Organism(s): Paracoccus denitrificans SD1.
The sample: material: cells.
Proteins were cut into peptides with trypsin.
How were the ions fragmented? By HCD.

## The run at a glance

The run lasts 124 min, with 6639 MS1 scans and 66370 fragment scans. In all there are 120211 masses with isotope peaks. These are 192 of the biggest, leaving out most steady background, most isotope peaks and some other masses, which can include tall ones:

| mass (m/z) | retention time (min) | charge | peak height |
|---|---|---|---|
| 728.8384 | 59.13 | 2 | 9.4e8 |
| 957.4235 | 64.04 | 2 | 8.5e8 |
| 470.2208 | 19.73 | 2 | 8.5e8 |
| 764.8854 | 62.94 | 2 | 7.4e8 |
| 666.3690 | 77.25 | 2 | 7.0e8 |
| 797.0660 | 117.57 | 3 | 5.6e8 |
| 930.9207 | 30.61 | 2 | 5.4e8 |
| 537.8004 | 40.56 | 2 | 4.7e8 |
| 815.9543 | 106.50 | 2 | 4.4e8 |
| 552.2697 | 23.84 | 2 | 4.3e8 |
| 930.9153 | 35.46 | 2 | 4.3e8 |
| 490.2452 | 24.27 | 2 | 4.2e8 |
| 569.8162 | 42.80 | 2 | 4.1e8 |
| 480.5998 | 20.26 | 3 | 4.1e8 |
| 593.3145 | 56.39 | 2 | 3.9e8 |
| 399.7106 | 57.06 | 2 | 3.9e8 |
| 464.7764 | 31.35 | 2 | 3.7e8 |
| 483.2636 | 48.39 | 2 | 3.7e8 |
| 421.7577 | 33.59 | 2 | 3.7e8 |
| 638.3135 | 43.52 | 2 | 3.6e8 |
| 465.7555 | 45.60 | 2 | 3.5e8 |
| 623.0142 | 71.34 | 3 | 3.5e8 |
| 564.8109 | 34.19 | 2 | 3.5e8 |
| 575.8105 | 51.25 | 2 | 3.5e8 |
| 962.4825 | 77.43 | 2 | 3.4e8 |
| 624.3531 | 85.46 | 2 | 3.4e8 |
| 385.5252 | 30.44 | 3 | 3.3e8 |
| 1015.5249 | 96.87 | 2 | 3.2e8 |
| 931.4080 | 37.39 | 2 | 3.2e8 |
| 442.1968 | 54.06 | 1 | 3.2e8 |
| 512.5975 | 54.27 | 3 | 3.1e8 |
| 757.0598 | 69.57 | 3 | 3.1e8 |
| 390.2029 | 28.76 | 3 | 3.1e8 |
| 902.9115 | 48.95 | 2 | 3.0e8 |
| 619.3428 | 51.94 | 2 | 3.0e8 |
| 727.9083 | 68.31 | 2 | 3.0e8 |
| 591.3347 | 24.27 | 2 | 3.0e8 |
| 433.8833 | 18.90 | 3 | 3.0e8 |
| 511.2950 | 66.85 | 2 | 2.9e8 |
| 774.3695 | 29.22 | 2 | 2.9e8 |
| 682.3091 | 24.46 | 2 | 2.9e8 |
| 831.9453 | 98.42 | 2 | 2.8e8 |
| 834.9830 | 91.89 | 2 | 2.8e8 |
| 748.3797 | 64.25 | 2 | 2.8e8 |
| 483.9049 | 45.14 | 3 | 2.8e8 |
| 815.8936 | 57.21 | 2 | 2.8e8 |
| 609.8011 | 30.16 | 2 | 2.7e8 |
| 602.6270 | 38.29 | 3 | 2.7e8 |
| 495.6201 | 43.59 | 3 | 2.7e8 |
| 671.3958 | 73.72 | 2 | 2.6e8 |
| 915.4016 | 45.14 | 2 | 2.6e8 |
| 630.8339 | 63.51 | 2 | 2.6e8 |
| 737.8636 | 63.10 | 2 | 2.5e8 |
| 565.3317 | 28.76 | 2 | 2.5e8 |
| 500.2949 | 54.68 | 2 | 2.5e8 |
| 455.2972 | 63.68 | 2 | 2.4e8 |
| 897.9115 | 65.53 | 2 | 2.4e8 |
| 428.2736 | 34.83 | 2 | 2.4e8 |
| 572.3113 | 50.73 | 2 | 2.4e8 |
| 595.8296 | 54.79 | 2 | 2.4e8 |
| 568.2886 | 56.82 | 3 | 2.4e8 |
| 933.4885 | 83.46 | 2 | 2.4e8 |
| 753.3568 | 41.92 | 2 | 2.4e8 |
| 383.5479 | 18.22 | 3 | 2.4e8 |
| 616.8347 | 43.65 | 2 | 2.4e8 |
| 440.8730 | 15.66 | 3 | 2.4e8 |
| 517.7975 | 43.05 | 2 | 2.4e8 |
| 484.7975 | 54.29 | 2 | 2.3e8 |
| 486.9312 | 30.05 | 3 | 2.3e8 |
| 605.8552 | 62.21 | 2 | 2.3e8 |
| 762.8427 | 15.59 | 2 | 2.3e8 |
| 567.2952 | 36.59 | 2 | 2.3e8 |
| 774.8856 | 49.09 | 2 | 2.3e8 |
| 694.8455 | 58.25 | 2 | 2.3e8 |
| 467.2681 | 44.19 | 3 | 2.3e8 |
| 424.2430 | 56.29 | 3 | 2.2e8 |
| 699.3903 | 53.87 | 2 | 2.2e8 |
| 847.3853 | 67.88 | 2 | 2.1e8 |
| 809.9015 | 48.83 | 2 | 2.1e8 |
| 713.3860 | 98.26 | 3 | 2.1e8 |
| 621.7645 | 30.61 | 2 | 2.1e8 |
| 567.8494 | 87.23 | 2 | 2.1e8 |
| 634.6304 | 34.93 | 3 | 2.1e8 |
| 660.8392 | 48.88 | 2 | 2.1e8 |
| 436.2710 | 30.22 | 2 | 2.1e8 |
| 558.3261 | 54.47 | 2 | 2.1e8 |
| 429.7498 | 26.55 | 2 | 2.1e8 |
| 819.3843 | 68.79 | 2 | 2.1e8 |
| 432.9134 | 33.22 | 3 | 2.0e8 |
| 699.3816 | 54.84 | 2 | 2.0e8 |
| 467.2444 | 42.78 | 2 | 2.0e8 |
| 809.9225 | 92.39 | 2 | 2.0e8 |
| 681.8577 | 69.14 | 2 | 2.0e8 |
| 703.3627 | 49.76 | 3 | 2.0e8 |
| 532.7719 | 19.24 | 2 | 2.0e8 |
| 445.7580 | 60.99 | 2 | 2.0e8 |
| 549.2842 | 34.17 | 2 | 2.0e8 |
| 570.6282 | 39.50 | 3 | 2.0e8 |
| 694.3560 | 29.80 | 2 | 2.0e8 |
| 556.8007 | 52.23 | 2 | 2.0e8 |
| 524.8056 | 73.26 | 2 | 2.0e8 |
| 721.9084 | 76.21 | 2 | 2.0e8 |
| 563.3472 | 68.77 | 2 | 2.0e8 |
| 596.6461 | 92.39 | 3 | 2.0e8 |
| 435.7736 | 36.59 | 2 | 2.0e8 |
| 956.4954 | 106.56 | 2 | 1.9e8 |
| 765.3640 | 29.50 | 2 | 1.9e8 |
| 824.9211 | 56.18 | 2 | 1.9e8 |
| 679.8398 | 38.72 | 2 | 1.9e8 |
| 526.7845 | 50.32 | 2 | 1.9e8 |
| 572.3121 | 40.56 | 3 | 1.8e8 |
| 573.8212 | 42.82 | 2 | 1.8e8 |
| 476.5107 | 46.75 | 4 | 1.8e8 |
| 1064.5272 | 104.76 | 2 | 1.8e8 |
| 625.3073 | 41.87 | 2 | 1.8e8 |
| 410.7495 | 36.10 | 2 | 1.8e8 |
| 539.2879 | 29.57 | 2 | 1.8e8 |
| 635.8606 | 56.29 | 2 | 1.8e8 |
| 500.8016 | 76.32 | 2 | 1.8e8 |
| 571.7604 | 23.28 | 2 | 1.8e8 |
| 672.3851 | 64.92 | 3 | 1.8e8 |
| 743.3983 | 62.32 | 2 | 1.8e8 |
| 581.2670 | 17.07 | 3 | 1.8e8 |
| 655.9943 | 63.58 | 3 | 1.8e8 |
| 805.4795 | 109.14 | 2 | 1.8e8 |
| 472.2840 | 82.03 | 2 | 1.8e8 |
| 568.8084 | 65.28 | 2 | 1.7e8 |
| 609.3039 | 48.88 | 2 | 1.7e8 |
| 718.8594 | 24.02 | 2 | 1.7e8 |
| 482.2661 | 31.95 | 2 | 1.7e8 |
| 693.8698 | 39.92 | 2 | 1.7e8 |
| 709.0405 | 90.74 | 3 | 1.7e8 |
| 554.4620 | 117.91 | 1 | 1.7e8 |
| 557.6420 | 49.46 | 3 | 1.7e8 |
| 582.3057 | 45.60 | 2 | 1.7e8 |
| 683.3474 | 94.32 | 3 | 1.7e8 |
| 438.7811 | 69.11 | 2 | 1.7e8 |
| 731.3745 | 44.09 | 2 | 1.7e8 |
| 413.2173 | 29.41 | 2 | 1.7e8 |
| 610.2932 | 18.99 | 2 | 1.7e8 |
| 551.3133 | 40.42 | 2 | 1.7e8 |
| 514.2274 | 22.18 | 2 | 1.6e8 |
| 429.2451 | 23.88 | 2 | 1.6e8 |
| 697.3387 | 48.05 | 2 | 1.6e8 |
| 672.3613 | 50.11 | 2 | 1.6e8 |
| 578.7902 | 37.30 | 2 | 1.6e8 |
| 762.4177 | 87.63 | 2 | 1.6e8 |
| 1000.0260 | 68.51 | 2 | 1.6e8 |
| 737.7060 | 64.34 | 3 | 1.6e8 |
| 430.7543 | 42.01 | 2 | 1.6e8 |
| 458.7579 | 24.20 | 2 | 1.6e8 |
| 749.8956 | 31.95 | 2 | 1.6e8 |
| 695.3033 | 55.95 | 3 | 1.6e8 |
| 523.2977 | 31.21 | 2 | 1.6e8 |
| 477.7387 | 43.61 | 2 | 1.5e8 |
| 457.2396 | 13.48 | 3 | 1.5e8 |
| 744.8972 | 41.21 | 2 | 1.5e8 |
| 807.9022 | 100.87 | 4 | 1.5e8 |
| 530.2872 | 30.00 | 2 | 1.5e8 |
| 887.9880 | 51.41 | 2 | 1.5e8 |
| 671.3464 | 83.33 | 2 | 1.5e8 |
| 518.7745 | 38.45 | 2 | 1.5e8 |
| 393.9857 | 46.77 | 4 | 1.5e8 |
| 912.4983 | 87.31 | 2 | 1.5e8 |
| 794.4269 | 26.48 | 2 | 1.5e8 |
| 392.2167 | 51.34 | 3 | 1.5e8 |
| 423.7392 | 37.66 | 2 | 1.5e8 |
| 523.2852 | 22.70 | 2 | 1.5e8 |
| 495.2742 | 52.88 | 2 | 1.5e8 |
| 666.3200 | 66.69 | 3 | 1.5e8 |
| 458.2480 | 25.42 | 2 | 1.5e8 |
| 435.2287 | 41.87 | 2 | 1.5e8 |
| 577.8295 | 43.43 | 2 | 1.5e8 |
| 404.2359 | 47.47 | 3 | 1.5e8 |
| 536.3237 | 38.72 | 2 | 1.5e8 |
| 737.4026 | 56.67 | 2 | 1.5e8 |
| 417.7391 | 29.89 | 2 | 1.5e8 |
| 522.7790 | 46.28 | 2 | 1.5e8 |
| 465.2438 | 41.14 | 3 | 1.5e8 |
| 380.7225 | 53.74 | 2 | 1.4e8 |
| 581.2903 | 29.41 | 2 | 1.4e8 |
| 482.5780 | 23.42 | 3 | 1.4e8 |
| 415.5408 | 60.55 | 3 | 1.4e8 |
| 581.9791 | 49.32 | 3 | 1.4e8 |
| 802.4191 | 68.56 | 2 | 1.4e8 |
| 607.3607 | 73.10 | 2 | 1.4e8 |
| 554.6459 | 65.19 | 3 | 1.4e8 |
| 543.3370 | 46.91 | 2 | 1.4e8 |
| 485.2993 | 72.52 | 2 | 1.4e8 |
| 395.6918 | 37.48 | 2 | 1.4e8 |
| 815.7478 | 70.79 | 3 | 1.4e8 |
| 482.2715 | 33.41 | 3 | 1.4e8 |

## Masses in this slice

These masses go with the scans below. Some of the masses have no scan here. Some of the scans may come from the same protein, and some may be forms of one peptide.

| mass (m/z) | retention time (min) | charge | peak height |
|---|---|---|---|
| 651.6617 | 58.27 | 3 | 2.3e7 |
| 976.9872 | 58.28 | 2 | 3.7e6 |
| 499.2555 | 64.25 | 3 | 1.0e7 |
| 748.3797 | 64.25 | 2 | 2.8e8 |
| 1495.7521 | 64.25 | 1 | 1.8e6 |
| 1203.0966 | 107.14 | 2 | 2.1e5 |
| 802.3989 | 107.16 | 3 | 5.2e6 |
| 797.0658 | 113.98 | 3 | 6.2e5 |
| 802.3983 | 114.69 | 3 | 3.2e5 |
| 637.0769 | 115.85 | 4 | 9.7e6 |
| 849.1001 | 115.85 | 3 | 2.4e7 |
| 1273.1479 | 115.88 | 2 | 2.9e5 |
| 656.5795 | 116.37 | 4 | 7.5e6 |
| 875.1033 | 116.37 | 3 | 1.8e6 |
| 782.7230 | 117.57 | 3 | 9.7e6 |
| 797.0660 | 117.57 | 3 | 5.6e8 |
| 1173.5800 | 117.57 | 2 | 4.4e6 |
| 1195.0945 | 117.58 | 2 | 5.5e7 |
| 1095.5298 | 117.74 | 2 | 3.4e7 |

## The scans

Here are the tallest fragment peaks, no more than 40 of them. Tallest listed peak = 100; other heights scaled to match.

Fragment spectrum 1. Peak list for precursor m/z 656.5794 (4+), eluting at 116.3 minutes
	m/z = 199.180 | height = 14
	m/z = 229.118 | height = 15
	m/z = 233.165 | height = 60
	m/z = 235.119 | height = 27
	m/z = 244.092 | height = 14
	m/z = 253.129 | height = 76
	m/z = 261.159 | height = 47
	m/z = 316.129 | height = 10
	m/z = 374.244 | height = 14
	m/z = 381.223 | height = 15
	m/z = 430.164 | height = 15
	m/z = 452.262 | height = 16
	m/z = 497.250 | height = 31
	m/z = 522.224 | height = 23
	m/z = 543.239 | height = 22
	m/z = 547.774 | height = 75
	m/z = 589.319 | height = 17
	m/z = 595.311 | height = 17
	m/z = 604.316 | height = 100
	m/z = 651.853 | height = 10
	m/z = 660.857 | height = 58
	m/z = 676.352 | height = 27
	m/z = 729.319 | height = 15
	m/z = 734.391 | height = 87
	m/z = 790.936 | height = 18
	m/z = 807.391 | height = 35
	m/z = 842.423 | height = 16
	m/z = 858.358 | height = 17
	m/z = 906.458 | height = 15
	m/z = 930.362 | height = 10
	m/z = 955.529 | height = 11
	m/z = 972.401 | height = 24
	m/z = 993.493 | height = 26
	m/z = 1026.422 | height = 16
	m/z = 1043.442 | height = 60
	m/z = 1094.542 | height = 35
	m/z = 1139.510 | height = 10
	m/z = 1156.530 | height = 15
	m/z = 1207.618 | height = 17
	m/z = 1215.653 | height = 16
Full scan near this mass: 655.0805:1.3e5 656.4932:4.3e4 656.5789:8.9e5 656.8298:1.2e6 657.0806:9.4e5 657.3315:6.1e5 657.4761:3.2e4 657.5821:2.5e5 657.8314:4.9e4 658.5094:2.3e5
Putative IDs:
- IDQGEWENALFILTSVMSHAKPH (99%)
Protein: 3-hydroxy-D-aspartate aldolase (bhcC, A1B8Z1) (or a close relative)
Peaks accounted for: b2 229.118, internal LF-CO 233.165, y2-H2O 235.119, internal DQ 244.092, y2 253.129, internal LF 261.159, internal EW 316.129, internal LFI 374.244, y3 381.223, y4 452.262, y9^2 497.250, b5 543.239, y10^2 547.774, y5 589.319, y11-H2O^2 595.311, y11^2 604.316, y12-H2O^2 651.853, y12^2 660.857, y6 676.352, b6 729.319, y13^2 734.391, y14^2 790.936, y7 807.391, b7 858.358, y8 906.458, b8 972.401, y9 993.493, b9-NH3 1026.422, b9 1043.442, y10 1094.542, b10 1156.530, y11 1207.618

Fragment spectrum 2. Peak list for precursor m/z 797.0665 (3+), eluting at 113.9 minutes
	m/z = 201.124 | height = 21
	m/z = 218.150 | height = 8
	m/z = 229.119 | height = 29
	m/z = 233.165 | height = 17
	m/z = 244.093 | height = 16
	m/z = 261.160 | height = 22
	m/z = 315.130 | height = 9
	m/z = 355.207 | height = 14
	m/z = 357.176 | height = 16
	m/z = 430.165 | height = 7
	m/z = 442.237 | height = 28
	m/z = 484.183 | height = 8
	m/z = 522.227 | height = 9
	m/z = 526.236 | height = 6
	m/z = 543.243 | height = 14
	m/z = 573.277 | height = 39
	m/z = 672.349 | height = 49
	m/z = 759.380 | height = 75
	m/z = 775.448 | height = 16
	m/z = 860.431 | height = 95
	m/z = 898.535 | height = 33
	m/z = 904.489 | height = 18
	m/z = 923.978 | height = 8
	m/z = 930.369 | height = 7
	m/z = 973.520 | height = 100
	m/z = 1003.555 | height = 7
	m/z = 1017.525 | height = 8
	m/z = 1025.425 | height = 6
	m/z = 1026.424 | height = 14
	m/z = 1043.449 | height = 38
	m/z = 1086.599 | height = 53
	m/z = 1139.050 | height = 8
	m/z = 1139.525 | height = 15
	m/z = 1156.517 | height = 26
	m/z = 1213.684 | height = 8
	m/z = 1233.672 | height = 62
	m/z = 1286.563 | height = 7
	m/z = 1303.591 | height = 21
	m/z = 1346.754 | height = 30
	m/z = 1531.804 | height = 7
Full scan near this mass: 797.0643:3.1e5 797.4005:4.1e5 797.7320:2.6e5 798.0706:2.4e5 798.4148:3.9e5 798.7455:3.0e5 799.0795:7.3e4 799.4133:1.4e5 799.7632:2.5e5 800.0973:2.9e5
Relative to scan 1, the neutral mass is about 234.11 Da lighter. The peaks in common include that scan's b2, b5, b9 and b10. Moved by the same mass: scan 1's y4 to 218.150 (y2 here), y5 to 355.207 (y3 here), y6 to 442.237 (y4 here), y7 to 573.277 (y5 here), y8 to 672.349 (y6 here).
Putative IDs:
- IDQGEWENALFILTSVMSHAK (99%)
Protein: 3-hydroxy-D-aspartate aldolase (bhcC, A1B8Z1) (or a close relative)
Peaks accounted for: a2 201.124, y2 218.150, b2 229.119, internal LF-CO 233.165, internal DQ 244.093, internal LF 261.160, internal QGE 315.130, y3 355.207, b3 357.176, y4 442.237, b5 543.243, y5 573.277, y6 672.349, y7 759.380, y8 860.431, y16^2 923.978, y9 973.520, b9-H2O 1025.425, b9-NH3 1026.424, b9 1043.449, y10 1086.599, b10 1156.517, y11 1233.672, b11-NH3 1286.563, b11 1303.591, y12 1346.754, y14 1531.804

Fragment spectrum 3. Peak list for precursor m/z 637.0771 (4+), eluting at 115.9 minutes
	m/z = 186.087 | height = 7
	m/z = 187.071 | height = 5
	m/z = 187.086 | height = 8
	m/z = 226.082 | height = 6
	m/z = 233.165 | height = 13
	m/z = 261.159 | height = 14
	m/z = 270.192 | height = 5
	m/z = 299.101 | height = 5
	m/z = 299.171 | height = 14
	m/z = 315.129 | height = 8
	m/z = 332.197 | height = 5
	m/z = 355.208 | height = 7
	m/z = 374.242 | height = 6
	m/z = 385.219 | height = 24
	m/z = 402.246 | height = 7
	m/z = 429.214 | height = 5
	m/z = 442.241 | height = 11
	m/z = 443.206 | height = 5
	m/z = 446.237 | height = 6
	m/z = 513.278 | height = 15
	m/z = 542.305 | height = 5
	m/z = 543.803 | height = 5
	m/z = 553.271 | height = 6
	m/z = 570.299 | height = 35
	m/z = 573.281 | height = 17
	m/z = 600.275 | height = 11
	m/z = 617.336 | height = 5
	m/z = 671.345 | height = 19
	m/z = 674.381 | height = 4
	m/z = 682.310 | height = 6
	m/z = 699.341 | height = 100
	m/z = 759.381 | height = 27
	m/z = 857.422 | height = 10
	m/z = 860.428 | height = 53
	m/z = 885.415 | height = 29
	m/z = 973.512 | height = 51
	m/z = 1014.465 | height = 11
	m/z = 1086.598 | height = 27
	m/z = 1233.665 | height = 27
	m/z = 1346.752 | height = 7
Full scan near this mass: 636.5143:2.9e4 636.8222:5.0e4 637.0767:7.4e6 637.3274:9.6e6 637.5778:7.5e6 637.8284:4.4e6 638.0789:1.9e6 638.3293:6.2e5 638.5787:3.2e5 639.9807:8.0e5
Relative to scan 2, this peptide measures about 156.10 Da heavier. Shared peaks include that scan's y4, y5, y7, y8, y9, y10, y11 and y12. Shifted by that mass: scan 2's b2 to 385.219 (b3 here), b3 to 513.278 (b4 here), b5 to 699.341 (b6 here).
Putative IDs:
- RIDQGEWENALFILTSVMSHAK (99%)
Protein: 3-hydroxy-D-aspartate aldolase (bhcC, A1B8Z1) (or a close relative)
Peaks accounted for: internal QG 186.087, internal GE 187.071, internal LF-CO 233.165, internal LF 261.159, b2 270.192, internal NAL 299.171, internal QGE 315.129, internal ALF 332.197, y3 355.208, internal LFI 374.242, b3 385.219, y4 442.241, internal NALF 446.237, b4 513.278, a5 542.305, y10^2 543.803, b5-NH3 553.271, b5 570.299, y5 573.281, b10^2 600.275, y11^2 617.336, a6 671.345, b6-NH3 682.310, b6 699.341, y7 759.381, a7 857.422, y8 860.428, b7 885.415, y9 973.512, b8 1014.465, y10 1086.598, y11 1233.665, y12 1346.752

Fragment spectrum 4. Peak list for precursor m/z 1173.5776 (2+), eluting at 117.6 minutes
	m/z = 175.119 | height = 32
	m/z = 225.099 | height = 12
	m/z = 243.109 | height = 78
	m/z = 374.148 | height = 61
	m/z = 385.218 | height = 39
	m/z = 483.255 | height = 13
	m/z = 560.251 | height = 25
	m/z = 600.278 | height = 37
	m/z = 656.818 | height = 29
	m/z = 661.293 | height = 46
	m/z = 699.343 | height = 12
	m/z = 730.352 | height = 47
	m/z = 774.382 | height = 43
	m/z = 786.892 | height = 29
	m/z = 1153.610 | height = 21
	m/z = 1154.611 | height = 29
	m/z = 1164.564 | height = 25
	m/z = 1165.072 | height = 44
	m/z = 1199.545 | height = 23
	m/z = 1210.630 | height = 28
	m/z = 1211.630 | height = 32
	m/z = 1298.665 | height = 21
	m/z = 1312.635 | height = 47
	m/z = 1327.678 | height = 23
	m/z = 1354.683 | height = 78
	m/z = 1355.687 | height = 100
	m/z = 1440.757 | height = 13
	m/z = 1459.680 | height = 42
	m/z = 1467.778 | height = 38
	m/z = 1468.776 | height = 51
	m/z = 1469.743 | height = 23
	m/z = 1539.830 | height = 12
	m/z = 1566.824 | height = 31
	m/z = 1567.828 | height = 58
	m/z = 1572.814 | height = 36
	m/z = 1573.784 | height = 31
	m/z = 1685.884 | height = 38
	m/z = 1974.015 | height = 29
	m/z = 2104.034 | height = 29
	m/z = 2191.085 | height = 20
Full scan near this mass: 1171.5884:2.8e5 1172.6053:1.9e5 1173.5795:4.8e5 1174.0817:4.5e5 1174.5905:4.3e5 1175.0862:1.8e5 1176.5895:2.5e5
Against scan 3, this peptide measures about 199.14 Da lighter. The peaks in common include scan 3's b3, b6 and b10^2. Moved by the same mass: that scan's y4 to 243.109 (y2 here), y5 to 374.148 (y3 here), y7 to 560.251 (y5 here), y8 to 661.293 (y6 here), y9 to 774.382 (y7 here).
Putative IDs:
- RIDQGEWENALFILTSVMSH (99%)
Protein: 3-hydroxy-D-aspartate aldolase (bhcC, A1B8Z1) (or a close relative)
Peaks accounted for: y2-H2O 225.099, y2 243.109, y3 374.148, b3 385.218, y5 560.251, b10^2 600.278, b11^2 656.818, y6 661.293, b6 699.343, b12^2 730.352, y7 774.382, b13^2 786.892, precursor-H2O^2 1164.564, precursor-NH3^2 1165.072, b10 1199.545, b11 1312.635, b12 1459.680, b14 1685.884, b18 2104.034, b19 2191.085

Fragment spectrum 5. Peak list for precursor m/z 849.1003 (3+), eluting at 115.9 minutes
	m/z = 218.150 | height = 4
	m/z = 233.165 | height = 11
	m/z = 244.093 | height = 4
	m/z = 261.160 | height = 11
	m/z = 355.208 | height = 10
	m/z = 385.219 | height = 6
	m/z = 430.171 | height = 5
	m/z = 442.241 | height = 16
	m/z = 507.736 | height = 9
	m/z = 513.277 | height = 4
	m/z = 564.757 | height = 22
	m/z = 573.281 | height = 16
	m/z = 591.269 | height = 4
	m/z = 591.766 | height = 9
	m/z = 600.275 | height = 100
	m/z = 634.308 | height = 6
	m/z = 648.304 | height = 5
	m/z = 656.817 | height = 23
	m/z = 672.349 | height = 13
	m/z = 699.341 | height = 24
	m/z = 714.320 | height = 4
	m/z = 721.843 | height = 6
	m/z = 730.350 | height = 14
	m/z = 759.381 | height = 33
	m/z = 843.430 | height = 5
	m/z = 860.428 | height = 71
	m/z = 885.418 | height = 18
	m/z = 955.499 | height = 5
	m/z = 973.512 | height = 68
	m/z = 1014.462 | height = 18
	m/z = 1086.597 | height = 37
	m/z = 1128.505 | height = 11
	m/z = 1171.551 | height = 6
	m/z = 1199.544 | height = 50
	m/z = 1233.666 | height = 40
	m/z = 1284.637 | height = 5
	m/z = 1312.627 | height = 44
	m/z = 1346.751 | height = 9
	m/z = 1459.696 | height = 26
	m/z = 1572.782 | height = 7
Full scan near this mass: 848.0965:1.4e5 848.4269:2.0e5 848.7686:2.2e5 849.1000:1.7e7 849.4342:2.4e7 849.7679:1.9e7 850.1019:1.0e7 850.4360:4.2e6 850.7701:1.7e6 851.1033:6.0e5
Same neutral mass as scan 3, at another charge and at about the same time. Recurring here: scan 3's y4, y5, y7, y8, y9, y10, y11 and y12.
Putative IDs:
- RIDQGEWENALFILTSVMSHAK (99%)
Protein: 3-hydroxy-D-aspartate aldolase (bhcC, A1B8Z1) (or a close relative)
Peaks accounted for: y2 218.150, internal LF-CO 233.165, internal DQ 244.093, internal LF 261.160, y3 355.208, b3 385.219, internal WEN 430.171, y4 442.241, b8^2 507.736, b4 513.277, b9^2 564.757, y5 573.281, b10-H2O^2 591.269, b10-NH3^2 591.766, b10^2 600.275, b11-NH3^2 648.304, b11^2 656.817, y6 672.349, b6 699.341, b12-NH3^2 721.843, b12^2 730.350, y7 759.381, b14^2 843.430, y8 860.428, b7 885.418, y9-H2O 955.499, y9 973.512, b8 1014.462, y10 1086.597, b9 1128.505, a10 1171.551, b10 1199.544, y11 1233.666, a11 1284.637, b11 1312.627, y12 1346.751, b12 1459.696, b13 1572.782

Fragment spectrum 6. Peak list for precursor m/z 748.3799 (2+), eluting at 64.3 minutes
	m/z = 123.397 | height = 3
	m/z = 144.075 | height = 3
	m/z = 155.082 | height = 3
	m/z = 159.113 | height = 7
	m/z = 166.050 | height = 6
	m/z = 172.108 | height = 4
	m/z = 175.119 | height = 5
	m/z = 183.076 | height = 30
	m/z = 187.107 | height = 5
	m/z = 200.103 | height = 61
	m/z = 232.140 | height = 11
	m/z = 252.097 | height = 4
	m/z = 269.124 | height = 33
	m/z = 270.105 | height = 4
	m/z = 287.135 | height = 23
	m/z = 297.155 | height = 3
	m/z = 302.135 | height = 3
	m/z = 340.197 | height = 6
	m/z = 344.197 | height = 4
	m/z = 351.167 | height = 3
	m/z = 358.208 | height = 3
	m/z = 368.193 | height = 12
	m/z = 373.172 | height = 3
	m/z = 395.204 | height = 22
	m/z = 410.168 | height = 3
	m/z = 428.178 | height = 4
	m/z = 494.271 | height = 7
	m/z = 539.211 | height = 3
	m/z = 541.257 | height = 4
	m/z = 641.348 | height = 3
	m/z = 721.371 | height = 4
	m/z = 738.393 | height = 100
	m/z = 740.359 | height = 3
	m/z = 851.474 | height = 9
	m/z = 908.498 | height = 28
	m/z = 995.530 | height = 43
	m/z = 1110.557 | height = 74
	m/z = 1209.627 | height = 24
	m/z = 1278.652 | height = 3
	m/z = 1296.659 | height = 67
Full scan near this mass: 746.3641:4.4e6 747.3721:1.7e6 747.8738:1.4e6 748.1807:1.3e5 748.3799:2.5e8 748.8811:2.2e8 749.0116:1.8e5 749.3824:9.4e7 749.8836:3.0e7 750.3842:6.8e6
Putative IDs:
- AQSVDSGLPFVYGR (99%)
Protein: 3-hydroxy-D-aspartate aldolase (bhcC, A1B8Z1) (or a close relative)
Peaks accounted for: internal SV-CO 159.113, a2 172.108, y1 175.119, b2-NH3 183.076, internal SV 187.107, b2 200.103, y2 232.140, b3-H2O 269.124, b3-NH3 270.105, b3 287.135, internal SVD 302.135, internal PFV 344.197, b4-H2O 368.193, internal DSGL 373.172, y3 395.204, y4 494.271, y6-NH3 721.371, y6 738.393, b8-H2O 740.359, y7 851.474, y8 908.498, y9 995.530, y10 1110.557, y11 1209.627, y12-H2O 1278.652, y12 1296.659

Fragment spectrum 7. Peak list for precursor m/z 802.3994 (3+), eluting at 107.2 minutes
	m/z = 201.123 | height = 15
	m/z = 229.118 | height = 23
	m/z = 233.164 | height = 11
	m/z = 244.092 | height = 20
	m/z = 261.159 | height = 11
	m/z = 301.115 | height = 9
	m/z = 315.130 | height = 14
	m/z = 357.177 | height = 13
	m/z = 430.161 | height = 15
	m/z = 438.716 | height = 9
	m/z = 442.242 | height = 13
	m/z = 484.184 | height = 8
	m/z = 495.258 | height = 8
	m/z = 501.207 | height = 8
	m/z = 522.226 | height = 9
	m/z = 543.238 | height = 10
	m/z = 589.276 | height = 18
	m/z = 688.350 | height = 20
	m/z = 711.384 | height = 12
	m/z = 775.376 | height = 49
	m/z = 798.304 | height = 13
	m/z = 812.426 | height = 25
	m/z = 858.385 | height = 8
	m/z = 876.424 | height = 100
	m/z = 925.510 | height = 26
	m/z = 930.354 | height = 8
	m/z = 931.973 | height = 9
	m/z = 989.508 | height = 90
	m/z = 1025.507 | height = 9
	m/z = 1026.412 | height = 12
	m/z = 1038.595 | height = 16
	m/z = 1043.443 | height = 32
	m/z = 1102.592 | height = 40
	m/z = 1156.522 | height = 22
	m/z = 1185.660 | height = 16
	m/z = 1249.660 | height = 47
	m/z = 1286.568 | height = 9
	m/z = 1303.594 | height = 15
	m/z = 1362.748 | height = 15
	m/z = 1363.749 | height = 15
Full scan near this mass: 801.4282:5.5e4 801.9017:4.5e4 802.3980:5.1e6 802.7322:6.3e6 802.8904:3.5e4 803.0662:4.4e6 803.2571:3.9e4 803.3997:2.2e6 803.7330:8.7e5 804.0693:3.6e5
Compared with scan 2, this peptide measures about 16.00 Da heavier. Shared peaks include that scan's b2, b3, b5, b9, b10, b11 and y4. Shifted by that mass: that scan's y5 to 589.276, y6 to 688.350, y7 to 775.376, y8 to 876.424, y9 to 989.508.
Putative IDs:
- IDQGEWENALFILTSVM[Oxidation]SHAK (99%)
Protein: 3-hydroxy-D-aspartate aldolase (bhcC, A1B8Z1) (or a close relative)
Peaks accounted for: a2 201.123, b2 229.118, internal LF-CO 233.164, internal DQ 244.092, internal LF 261.159, internal DQG 301.115, internal QGE 315.130, b3 357.177, y8^2 438.716, y4 442.242, y9^2 495.258, internal QGEW 501.207, b5 543.238, y5 589.276, y6 688.350, y7 775.376, y8-CH4SO 812.426, y8 876.424, y9-CH4SO 925.510, y16^2 931.973, y9 989.508, b9-NH3 1026.412, y10-CH4SO 1038.595, b9 1043.443, y10 1102.592, b10 1156.522, y11-CH4SO 1185.660, y11 1249.660, b11-NH3 1286.568, b11 1303.594, y12 1362.748, y12 M+1 1363.749

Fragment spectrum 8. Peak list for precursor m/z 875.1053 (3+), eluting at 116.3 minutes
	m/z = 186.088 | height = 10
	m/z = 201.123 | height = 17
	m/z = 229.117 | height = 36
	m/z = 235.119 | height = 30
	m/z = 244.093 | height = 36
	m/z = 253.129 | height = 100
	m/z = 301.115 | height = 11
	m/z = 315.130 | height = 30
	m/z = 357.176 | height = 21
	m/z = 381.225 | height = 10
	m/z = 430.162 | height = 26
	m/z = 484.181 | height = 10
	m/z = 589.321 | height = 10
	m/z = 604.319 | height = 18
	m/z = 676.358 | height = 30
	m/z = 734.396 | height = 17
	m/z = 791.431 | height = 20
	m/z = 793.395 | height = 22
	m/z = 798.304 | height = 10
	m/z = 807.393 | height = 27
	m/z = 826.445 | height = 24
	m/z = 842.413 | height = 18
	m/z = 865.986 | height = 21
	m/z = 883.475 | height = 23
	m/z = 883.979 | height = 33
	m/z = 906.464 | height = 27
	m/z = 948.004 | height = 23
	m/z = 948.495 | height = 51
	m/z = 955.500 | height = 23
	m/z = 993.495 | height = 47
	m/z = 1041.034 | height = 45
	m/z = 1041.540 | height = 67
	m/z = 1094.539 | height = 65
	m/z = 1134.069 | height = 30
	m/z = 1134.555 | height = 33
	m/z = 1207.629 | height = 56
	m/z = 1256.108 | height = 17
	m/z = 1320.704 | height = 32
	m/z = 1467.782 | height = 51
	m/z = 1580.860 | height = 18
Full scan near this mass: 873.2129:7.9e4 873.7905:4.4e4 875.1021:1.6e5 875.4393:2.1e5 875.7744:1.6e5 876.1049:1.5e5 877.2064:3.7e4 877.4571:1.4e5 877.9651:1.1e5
The same neutral mass as scan 1, at another charge and at about the same time. Shared peaks include scan 1's y6, y7, y8, y9, y10, y11, y11^2 and y13^2.
Putative IDs:
- IDQGEWENALFILTSVMSHAKPH (99%)
Protein: 3-hydroxy-D-aspartate aldolase (bhcC, A1B8Z1) (or a close relative)
Peaks accounted for: internal QG 186.088, a2 201.123, b2 229.117, y2-H2O 235.119, internal DQ 244.093, y2 253.129, internal DQG 301.115, internal QGE 315.130, b3 357.176, y3 381.225, y5 589.321, y11^2 604.319, y6 676.358, y13^2 734.396, y7 807.393, y15^2 826.445, y16^2 883.475, y16^2 M+1 883.979, y8 906.464, y17^2 948.004, y9 993.495, y18^2 1041.034, y18^2 M+1 1041.540, y10 1094.539, y20^2 1134.069, y11 1207.629, y12 1320.704, y13 1467.782, y14 1580.860

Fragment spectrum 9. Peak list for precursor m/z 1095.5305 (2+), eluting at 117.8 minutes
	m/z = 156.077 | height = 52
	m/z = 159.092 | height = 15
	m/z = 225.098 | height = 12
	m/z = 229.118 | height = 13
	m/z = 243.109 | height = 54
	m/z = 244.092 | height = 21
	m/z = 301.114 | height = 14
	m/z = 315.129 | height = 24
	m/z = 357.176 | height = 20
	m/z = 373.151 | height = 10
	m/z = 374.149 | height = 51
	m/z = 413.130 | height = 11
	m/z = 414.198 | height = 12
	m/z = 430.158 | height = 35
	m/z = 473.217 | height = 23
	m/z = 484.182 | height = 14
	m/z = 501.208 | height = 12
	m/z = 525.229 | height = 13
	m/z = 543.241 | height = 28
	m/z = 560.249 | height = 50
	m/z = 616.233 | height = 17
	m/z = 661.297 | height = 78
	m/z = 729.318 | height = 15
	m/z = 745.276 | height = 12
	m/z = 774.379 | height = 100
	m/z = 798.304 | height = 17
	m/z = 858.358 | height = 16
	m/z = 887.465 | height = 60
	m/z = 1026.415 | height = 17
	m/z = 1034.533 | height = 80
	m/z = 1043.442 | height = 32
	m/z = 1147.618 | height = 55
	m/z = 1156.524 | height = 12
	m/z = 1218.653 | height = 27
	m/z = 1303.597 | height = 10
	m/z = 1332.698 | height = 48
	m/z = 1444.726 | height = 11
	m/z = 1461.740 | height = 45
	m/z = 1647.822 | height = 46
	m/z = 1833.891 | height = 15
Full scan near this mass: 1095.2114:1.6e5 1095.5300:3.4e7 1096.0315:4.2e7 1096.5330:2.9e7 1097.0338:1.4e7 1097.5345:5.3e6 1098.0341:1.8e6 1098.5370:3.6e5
Relative to scan 4, the neutral mass is about 156.09 Da lighter. Shared peaks include scan 4's y2, y3, y5, y6 and y7. Moved by the same mass: scan 4's b3 to 229.118 (b2 here), b6 to 543.241 (b5 here), b10 to 1043.442 (b9 here), b11 to 1156.524 (b10 here), b12 to 1303.597 (b11 here).
Putative IDs:
- IDQGEWENALFILTSVMSH (99%)
Protein: 3-hydroxy-D-aspartate aldolase (bhcC, A1B8Z1) (or a close relative)
Peaks accounted for: y1 156.077, W immonium 159.092, y2-H2O 225.098, b2 229.118, y2 243.109, internal DQ 244.092, internal DQG 301.114, internal QGE 315.129, b3 357.176, internal GEW 373.151, y3 374.149, b4 414.198, internal DQGE 430.158, y4 473.217, internal QGEW 501.208, b5-H2O 525.229, b5 543.241, y5 560.249, y6 661.297, b6 729.318, y7 774.379, b7 858.358, y8 887.465, b9-NH3 1026.415, y9 1034.533, b9 1043.442, y10 1147.618, b10 1156.524, y11 1218.653, b11 1303.597, y12 1332.698, y13 1461.740, y14 1647.822, y16 1833.891

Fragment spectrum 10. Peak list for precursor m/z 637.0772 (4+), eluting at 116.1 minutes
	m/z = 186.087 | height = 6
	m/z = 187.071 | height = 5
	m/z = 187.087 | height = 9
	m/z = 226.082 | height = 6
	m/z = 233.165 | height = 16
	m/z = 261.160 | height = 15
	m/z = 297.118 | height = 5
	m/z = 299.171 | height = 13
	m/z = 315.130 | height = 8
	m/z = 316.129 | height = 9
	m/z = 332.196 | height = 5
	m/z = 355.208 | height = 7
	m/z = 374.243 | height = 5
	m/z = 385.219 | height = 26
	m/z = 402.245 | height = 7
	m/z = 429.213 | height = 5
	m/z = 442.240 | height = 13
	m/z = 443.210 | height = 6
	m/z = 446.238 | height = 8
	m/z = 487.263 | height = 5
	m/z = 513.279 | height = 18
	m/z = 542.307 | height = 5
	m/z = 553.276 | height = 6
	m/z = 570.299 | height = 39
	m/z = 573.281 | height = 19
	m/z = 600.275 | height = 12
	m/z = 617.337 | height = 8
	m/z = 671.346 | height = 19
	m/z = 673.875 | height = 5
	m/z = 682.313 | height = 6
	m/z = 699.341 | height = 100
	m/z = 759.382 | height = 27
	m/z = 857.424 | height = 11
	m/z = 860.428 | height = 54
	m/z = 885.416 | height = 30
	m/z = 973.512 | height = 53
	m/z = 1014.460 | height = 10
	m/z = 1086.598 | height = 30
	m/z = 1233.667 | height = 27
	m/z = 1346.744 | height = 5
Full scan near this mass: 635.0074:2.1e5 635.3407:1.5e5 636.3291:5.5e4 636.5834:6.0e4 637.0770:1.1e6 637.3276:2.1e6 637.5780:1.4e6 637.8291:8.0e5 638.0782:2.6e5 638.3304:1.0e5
Same precursor as scan 3 and at about the same time. Recurring here: scan 3's y5, y7, y8, y9, y10, y11, y11^2 and y12.
Putative IDs:
- RIDQGEWENALFILTSVMSHAK (99%)
Protein: 3-hydroxy-D-aspartate aldolase (bhcC, A1B8Z1) (or a close relative)
Peaks accounted for: internal QG 186.087, internal GE 187.071, internal LF-CO 233.165, internal LF 261.160, internal QGE-H2O 297.118, internal NAL 299.171, internal QGE 315.130, internal EW 316.129, internal ALF 332.196, y3 355.208, internal LFI 374.243, b3 385.219, y4 442.240, b7^2 443.210, internal NALF 446.238, y9^2 487.263, b4 513.279, a5 542.307, b5-NH3 553.276, b5 570.299, y5 573.281, b10^2 600.275, y11^2 617.337, a6 671.346, y12^2 673.875, b6-NH3 682.313, b6 699.341, y7 759.382, a7 857.424, y8 860.428, b7 885.416, y9 973.512, b8 1014.460, y10 1086.598, y11 1233.667, y12 1346.744

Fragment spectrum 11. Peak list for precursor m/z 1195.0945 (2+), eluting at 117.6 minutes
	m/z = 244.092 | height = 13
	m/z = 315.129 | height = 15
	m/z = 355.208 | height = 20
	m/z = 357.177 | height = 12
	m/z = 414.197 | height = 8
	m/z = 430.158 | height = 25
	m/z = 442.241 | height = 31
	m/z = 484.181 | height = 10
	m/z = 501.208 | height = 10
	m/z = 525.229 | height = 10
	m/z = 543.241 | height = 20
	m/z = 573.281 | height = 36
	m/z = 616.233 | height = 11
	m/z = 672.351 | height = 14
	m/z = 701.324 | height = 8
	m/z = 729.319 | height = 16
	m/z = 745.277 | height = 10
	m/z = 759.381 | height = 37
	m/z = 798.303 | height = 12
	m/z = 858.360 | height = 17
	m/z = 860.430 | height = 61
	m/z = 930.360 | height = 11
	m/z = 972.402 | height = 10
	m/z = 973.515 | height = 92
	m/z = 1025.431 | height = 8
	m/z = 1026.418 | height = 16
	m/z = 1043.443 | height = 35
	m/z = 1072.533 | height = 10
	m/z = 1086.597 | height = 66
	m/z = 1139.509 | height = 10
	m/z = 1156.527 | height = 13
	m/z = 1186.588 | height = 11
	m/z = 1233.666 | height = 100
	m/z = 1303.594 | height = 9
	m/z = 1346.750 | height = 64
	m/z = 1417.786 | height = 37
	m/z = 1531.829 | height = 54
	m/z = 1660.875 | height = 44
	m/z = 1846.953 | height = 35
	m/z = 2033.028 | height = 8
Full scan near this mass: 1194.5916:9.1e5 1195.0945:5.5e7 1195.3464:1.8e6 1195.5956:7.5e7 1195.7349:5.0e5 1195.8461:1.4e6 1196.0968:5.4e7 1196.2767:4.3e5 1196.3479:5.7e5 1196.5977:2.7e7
The same neutral mass as scan 2, at another charge, but 4 min later. Recurring here: that scan's y6, y7, y8, y9, y10, y11, y12 and y14.
Putative IDs:
- IDQGEWENALFILTSVMSHAK (99%)
Protein: 3-hydroxy-D-aspartate aldolase (bhcC, A1B8Z1) (or a close relative)
Peaks accounted for: internal DQ 244.092, internal QGE 315.129, y3 355.208, b3 357.177, b4 414.197, internal DQGE 430.158, y4 442.241, internal QGEW 501.208, b5-H2O 525.229, b5 543.241, y5 573.281, y6 672.351, a6 701.324, b6 729.319, y7 759.381, b7 858.360, y8 860.430, b8 972.402, y9 973.515, b9-H2O 1025.431, b9-NH3 1026.418, b9 1043.443, y19-NH3^2 1072.533, y10 1086.597, b10-NH3 1139.509, b10 1156.527, precursor-NH3^2 1186.588, y11 1233.666, b11 1303.594, y12 1346.750, y13 1417.786, y14 1531.829, y15 1660.875, y16 1846.953, y18 2033.028

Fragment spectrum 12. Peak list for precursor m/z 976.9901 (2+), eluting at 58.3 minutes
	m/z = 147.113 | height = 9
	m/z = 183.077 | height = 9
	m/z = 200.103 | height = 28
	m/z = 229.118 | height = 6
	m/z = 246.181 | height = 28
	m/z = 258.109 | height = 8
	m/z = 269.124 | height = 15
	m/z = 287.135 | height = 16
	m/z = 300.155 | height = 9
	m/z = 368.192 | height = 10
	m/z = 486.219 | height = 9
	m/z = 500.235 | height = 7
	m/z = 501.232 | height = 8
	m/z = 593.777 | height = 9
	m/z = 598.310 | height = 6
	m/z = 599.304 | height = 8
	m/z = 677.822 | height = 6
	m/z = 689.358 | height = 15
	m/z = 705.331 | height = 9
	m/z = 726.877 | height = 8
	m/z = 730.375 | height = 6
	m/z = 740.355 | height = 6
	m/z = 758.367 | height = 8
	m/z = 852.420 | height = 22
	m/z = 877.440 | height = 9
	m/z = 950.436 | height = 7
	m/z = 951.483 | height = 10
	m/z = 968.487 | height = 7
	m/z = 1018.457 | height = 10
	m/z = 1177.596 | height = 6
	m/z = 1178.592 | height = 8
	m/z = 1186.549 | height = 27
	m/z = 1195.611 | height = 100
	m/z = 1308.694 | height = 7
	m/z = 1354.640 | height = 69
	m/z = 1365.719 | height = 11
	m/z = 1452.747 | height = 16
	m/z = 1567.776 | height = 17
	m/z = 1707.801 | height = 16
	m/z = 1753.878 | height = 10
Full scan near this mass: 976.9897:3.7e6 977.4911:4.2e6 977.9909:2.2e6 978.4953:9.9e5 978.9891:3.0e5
Against scan 6, this peptide measures about 457.22 Da heavier. Shared peaks include scan 6's b2 and b3. Moved by the same mass: that scan's y2 to 689.358 (y6 here), y3 to 852.420 (y7 here), y4 to 951.483 (y8 here), y6 to 1195.611 (y10 here), y7 to 1308.694 (y11 here).
Putative IDs:
- AQSVDSGLPFVYGRDDVK (99%)
Protein: 3-hydroxy-D-aspartate aldolase (bhcC, A1B8Z1) (or a close relative)
Peaks accounted for: y1 147.113, b2-NH3 183.077, b2 200.103, y2 246.181, b3-H2O 269.124, b3 287.135, b4-H2O 368.192, b5 501.232, y10^2 598.310, y6 689.358, y13^2 726.877, b14-H2O^2 730.375, b8-H2O 740.355, b8 758.367, y7 852.420, y16^2 877.440, y8 951.483, y10-H2O 1177.596, y10-NH3 1178.592, y10 1195.611, y11 1308.694, y12 1365.719, y13 1452.747, y14 1567.776, b16 1707.801, y16 1753.878
Apparently also in the isolation window: VEAGELPAPAPTDAWASDR (2+, m/z 976.97): b2 229.118, b3 300.155, b5 486.219, b6 599.304, y6 705.331, y9 1018.457, y11 1186.549, y13 1354.640

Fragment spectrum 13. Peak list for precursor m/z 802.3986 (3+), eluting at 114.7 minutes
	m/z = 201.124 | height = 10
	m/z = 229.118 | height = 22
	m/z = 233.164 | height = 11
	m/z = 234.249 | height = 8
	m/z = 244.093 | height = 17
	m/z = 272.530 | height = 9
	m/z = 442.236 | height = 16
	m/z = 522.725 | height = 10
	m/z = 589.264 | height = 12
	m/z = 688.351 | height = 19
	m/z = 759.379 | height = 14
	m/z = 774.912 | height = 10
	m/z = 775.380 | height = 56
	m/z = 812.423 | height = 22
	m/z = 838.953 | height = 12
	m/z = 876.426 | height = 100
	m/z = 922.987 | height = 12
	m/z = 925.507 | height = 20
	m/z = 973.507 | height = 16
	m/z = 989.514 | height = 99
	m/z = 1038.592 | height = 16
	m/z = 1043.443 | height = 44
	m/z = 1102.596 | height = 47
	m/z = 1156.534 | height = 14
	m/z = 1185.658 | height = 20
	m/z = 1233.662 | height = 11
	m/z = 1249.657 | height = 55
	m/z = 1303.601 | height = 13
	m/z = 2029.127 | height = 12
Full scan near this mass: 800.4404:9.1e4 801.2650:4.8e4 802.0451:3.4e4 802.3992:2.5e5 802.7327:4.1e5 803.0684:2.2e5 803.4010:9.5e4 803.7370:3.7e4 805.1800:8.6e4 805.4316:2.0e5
Same precursor as scan 7, but 7 min later. The peaks in common include that scan's b11, y4, y6, y7, y8, y9, y10 and y11.
Putative IDs:
- IDQGEWENALFILTSVM[Oxidation]SHAK (99%)
Protein: 3-hydroxy-D-aspartate aldolase (bhcC, A1B8Z1) (or a close relative)
Peaks accounted for: a2 201.124, b2 229.118, internal DQ 244.093, y4 442.236, y6 688.351, y7 775.380, y15^2 838.953, y8 876.426, y16-H2O^2 922.987, y9-CH4SO 925.507, y9 989.514, y10-CH4SO 1038.592, b9 1043.443, y10 1102.596, b10 1156.534, y11 1249.657, b11 1303.601

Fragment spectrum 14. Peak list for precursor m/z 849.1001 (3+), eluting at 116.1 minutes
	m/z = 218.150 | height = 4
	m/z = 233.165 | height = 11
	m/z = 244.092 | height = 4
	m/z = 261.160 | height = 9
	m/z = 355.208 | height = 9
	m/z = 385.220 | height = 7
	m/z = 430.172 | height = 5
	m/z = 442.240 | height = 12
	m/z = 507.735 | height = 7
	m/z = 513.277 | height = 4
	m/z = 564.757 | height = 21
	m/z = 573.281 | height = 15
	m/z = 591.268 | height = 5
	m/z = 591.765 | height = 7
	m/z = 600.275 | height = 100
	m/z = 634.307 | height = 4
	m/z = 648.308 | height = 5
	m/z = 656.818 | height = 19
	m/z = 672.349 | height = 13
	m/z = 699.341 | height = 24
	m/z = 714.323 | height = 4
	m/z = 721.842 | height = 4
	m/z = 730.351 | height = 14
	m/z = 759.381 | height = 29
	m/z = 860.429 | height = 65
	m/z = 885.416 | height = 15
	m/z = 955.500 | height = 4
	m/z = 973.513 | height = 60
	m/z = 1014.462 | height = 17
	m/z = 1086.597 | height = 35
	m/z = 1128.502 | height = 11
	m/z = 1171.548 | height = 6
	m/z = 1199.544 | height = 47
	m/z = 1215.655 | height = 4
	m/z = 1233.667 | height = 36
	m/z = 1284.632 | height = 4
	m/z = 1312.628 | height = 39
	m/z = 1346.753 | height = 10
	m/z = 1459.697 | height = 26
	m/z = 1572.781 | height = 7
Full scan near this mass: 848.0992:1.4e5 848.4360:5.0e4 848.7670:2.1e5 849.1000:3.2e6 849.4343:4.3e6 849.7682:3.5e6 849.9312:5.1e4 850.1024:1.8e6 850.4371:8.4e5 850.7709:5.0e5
The same precursor as scan 5 and at about the same time. Shared peaks include that scan's y5, y6, y7, y8, y9, y10, y11 and y12.
Putative IDs:
- RIDQGEWENALFILTSVMSHAK (99%)
Protein: 3-hydroxy-D-aspartate aldolase (bhcC, A1B8Z1) (or a close relative)
Peaks accounted for: y2 218.150, internal LF-CO 233.165, internal DQ 244.092, internal LF 261.160, y3 355.208, b3 385.220, internal WEN 430.172, y4 442.240, b8^2 507.735, b4 513.277, b9^2 564.757, y5 573.281, b10-H2O^2 591.268, b10-NH3^2 591.765, b10^2 600.275, b11-NH3^2 648.308, b11^2 656.818, y6 672.349, b6 699.341, b12-NH3^2 721.842, b12^2 730.351, y7 759.381, y8 860.429, b7 885.416, y9-H2O 955.500, y9 973.513, b8 1014.462, y10 1086.597, b9 1128.502, a10 1171.548, b10 1199.544, y11-H2O 1215.655, y11 1233.667, a11 1284.632, b11 1312.628, y12 1346.753, b12 1459.697, b13 1572.781

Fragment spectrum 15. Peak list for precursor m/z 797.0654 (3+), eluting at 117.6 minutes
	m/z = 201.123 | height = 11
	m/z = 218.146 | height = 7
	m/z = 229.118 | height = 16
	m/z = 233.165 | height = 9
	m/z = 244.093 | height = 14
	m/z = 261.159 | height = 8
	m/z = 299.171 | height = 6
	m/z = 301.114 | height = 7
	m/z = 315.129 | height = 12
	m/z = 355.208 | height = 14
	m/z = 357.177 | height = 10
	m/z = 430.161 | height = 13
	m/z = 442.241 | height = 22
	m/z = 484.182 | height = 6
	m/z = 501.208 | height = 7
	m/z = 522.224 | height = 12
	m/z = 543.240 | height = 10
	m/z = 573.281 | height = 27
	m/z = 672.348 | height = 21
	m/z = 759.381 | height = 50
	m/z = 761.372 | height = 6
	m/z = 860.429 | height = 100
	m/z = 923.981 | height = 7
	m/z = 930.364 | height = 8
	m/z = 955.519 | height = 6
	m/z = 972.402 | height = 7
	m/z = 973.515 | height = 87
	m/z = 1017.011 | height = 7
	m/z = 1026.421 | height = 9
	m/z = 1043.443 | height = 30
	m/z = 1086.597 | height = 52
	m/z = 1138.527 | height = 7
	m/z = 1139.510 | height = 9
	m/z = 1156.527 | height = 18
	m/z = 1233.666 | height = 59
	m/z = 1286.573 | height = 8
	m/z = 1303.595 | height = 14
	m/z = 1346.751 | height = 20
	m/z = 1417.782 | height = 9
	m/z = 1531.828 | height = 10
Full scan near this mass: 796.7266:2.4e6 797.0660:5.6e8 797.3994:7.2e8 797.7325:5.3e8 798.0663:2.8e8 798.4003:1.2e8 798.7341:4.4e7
The same neutral mass as scan 11, in a different charge state and at about the same time. The peaks in common include that scan's y7, y8, y9, y10, y11, y12, y13 and y14.
Putative IDs:
- IDQGEWENALFILTSVMSHAK (99%)
Protein: 3-hydroxy-D-aspartate aldolase (bhcC, A1B8Z1) (or a close relative)
Peaks accounted for: a2 201.123, b2 229.118, internal LF-CO 233.165, internal DQ 244.093, internal LF 261.159, internal NAL 299.171, internal DQG 301.114, internal QGE 315.129, y3 355.208, b3 357.177, y4 442.241, internal QGEW 501.208, b5 543.240, y5 573.281, y6 672.348, y7 759.381, y8 860.429, y16^2 923.981, b8 972.402, y9 973.515, y18^2 1017.011, b9-NH3 1026.421, b9 1043.443, y10 1086.597, b10-NH3 1139.510, b10 1156.527, y11 1233.666, b11-NH3 1286.573, b11 1303.595, y12 1346.751, y13 1417.782, y14 1531.828

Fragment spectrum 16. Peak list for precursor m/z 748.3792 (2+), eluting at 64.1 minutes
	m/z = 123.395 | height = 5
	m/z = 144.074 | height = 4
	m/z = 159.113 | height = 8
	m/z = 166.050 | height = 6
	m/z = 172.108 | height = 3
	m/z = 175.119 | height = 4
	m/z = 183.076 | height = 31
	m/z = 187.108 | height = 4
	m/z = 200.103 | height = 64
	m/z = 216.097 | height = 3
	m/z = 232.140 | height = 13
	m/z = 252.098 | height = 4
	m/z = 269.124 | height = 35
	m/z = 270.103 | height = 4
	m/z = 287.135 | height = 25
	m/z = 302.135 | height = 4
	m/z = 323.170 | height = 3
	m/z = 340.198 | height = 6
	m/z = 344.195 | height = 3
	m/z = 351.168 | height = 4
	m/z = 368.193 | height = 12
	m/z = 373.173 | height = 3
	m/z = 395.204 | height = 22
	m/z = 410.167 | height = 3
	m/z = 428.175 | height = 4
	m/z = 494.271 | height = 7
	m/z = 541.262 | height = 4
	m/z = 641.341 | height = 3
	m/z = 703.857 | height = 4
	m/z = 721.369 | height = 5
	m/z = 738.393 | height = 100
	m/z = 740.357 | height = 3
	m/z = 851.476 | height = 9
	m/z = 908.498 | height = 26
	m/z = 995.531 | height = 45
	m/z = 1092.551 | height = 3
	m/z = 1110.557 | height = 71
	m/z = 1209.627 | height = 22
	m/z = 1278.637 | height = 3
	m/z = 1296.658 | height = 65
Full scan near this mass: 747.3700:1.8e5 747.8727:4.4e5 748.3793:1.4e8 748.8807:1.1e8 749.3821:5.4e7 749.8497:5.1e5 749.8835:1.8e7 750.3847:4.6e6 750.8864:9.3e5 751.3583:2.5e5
The same precursor as scan 6 and at about the same time. The peaks in common include scan 6's y4, y6, y7, y8, y9, y10, y11 and y12.
Putative IDs:
- AQSVDSGLPFVYGR (99%)
Protein: 3-hydroxy-D-aspartate aldolase (bhcC, A1B8Z1) (or a close relative)
Peaks accounted for: internal SV-CO 159.113, a2 172.108, y1 175.119, b2-NH3 183.076, internal SV 187.108, b2 200.103, internal QS 216.097, y2 232.140, b3-H2O 269.124, b3 287.135, internal SVD 302.135, internal PFV 344.195, b4-H2O 368.193, internal DSGL 373.173, y3 395.204, y4 494.271, y5 641.341, y13-H2O^2 703.857, y6-NH3 721.369, y6 738.393, b8-H2O 740.357, y7 851.476, y8 908.498, y9 995.531, y10-H2O 1092.551, y10 1110.557, y11 1209.627, y12-H2O 1278.637, y12 1296.658

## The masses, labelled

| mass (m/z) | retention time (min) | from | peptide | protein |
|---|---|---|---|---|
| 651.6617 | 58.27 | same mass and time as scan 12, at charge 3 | AQSVDSGLPFVYGRDDVK | bhcC (or a close relative) |
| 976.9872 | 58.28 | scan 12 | AQSVDSGLPFVYGRDDVK | bhcC (or a close relative) |
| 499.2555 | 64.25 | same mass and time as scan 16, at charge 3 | AQSVDSGLPFVYGR | bhcC (or a close relative) |
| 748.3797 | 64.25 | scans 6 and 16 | AQSVDSGLPFVYGR | bhcC (or a close relative) |
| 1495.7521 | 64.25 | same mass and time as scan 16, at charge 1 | AQSVDSGLPFVYGR | bhcC (or a close relative) |
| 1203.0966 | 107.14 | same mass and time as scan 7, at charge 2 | IDQGEWENALFILTSVM[Oxidation]SHAK | bhcC (or a close relative) |
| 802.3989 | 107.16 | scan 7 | IDQGEWENALFILTSVM[Oxidation]SHAK | bhcC (or a close relative) |
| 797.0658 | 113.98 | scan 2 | IDQGEWENALFILTSVMSHAK | bhcC (or a close relative) |
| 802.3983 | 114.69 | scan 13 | IDQGEWENALFILTSVM[Oxidation]SHAK | bhcC (or a close relative) |
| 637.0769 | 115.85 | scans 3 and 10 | RIDQGEWENALFILTSVMSHAK | bhcC (or a close relative) |
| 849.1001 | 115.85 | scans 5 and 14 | RIDQGEWENALFILTSVMSHAK | bhcC (or a close relative) |
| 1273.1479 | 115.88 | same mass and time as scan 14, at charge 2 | RIDQGEWENALFILTSVMSHAK | bhcC (or a close relative) |
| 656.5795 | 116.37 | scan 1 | IDQGEWENALFILTSVMSHAKPH | bhcC (or a close relative) |
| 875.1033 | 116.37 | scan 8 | IDQGEWENALFILTSVMSHAKPH | bhcC (or a close relative) |
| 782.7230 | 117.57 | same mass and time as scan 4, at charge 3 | RIDQGEWENALFILTSVMSH | bhcC (or a close relative) |
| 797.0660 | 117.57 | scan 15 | IDQGEWENALFILTSVMSHAK | bhcC (or a close relative) |
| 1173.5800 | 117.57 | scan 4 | RIDQGEWENALFILTSVMSH | bhcC (or a close relative) |
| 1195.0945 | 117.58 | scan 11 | IDQGEWENALFILTSVMSHAK | bhcC (or a close relative) |
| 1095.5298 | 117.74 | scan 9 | IDQGEWENALFILTSVMSH | bhcC (or a close relative) |

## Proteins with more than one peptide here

- Scans 1, 2, 3, 4, 5, 6, 7, 8, 9, 10, 11, 12, 13, 14, 15 and 16: 7 peptides of 3-hydroxy-D-aspartate aldolase (bhcC, A1B8Z1). These scans cover residues 275-298 and 308-325 of its 387 residues. Each could also come from a close relative.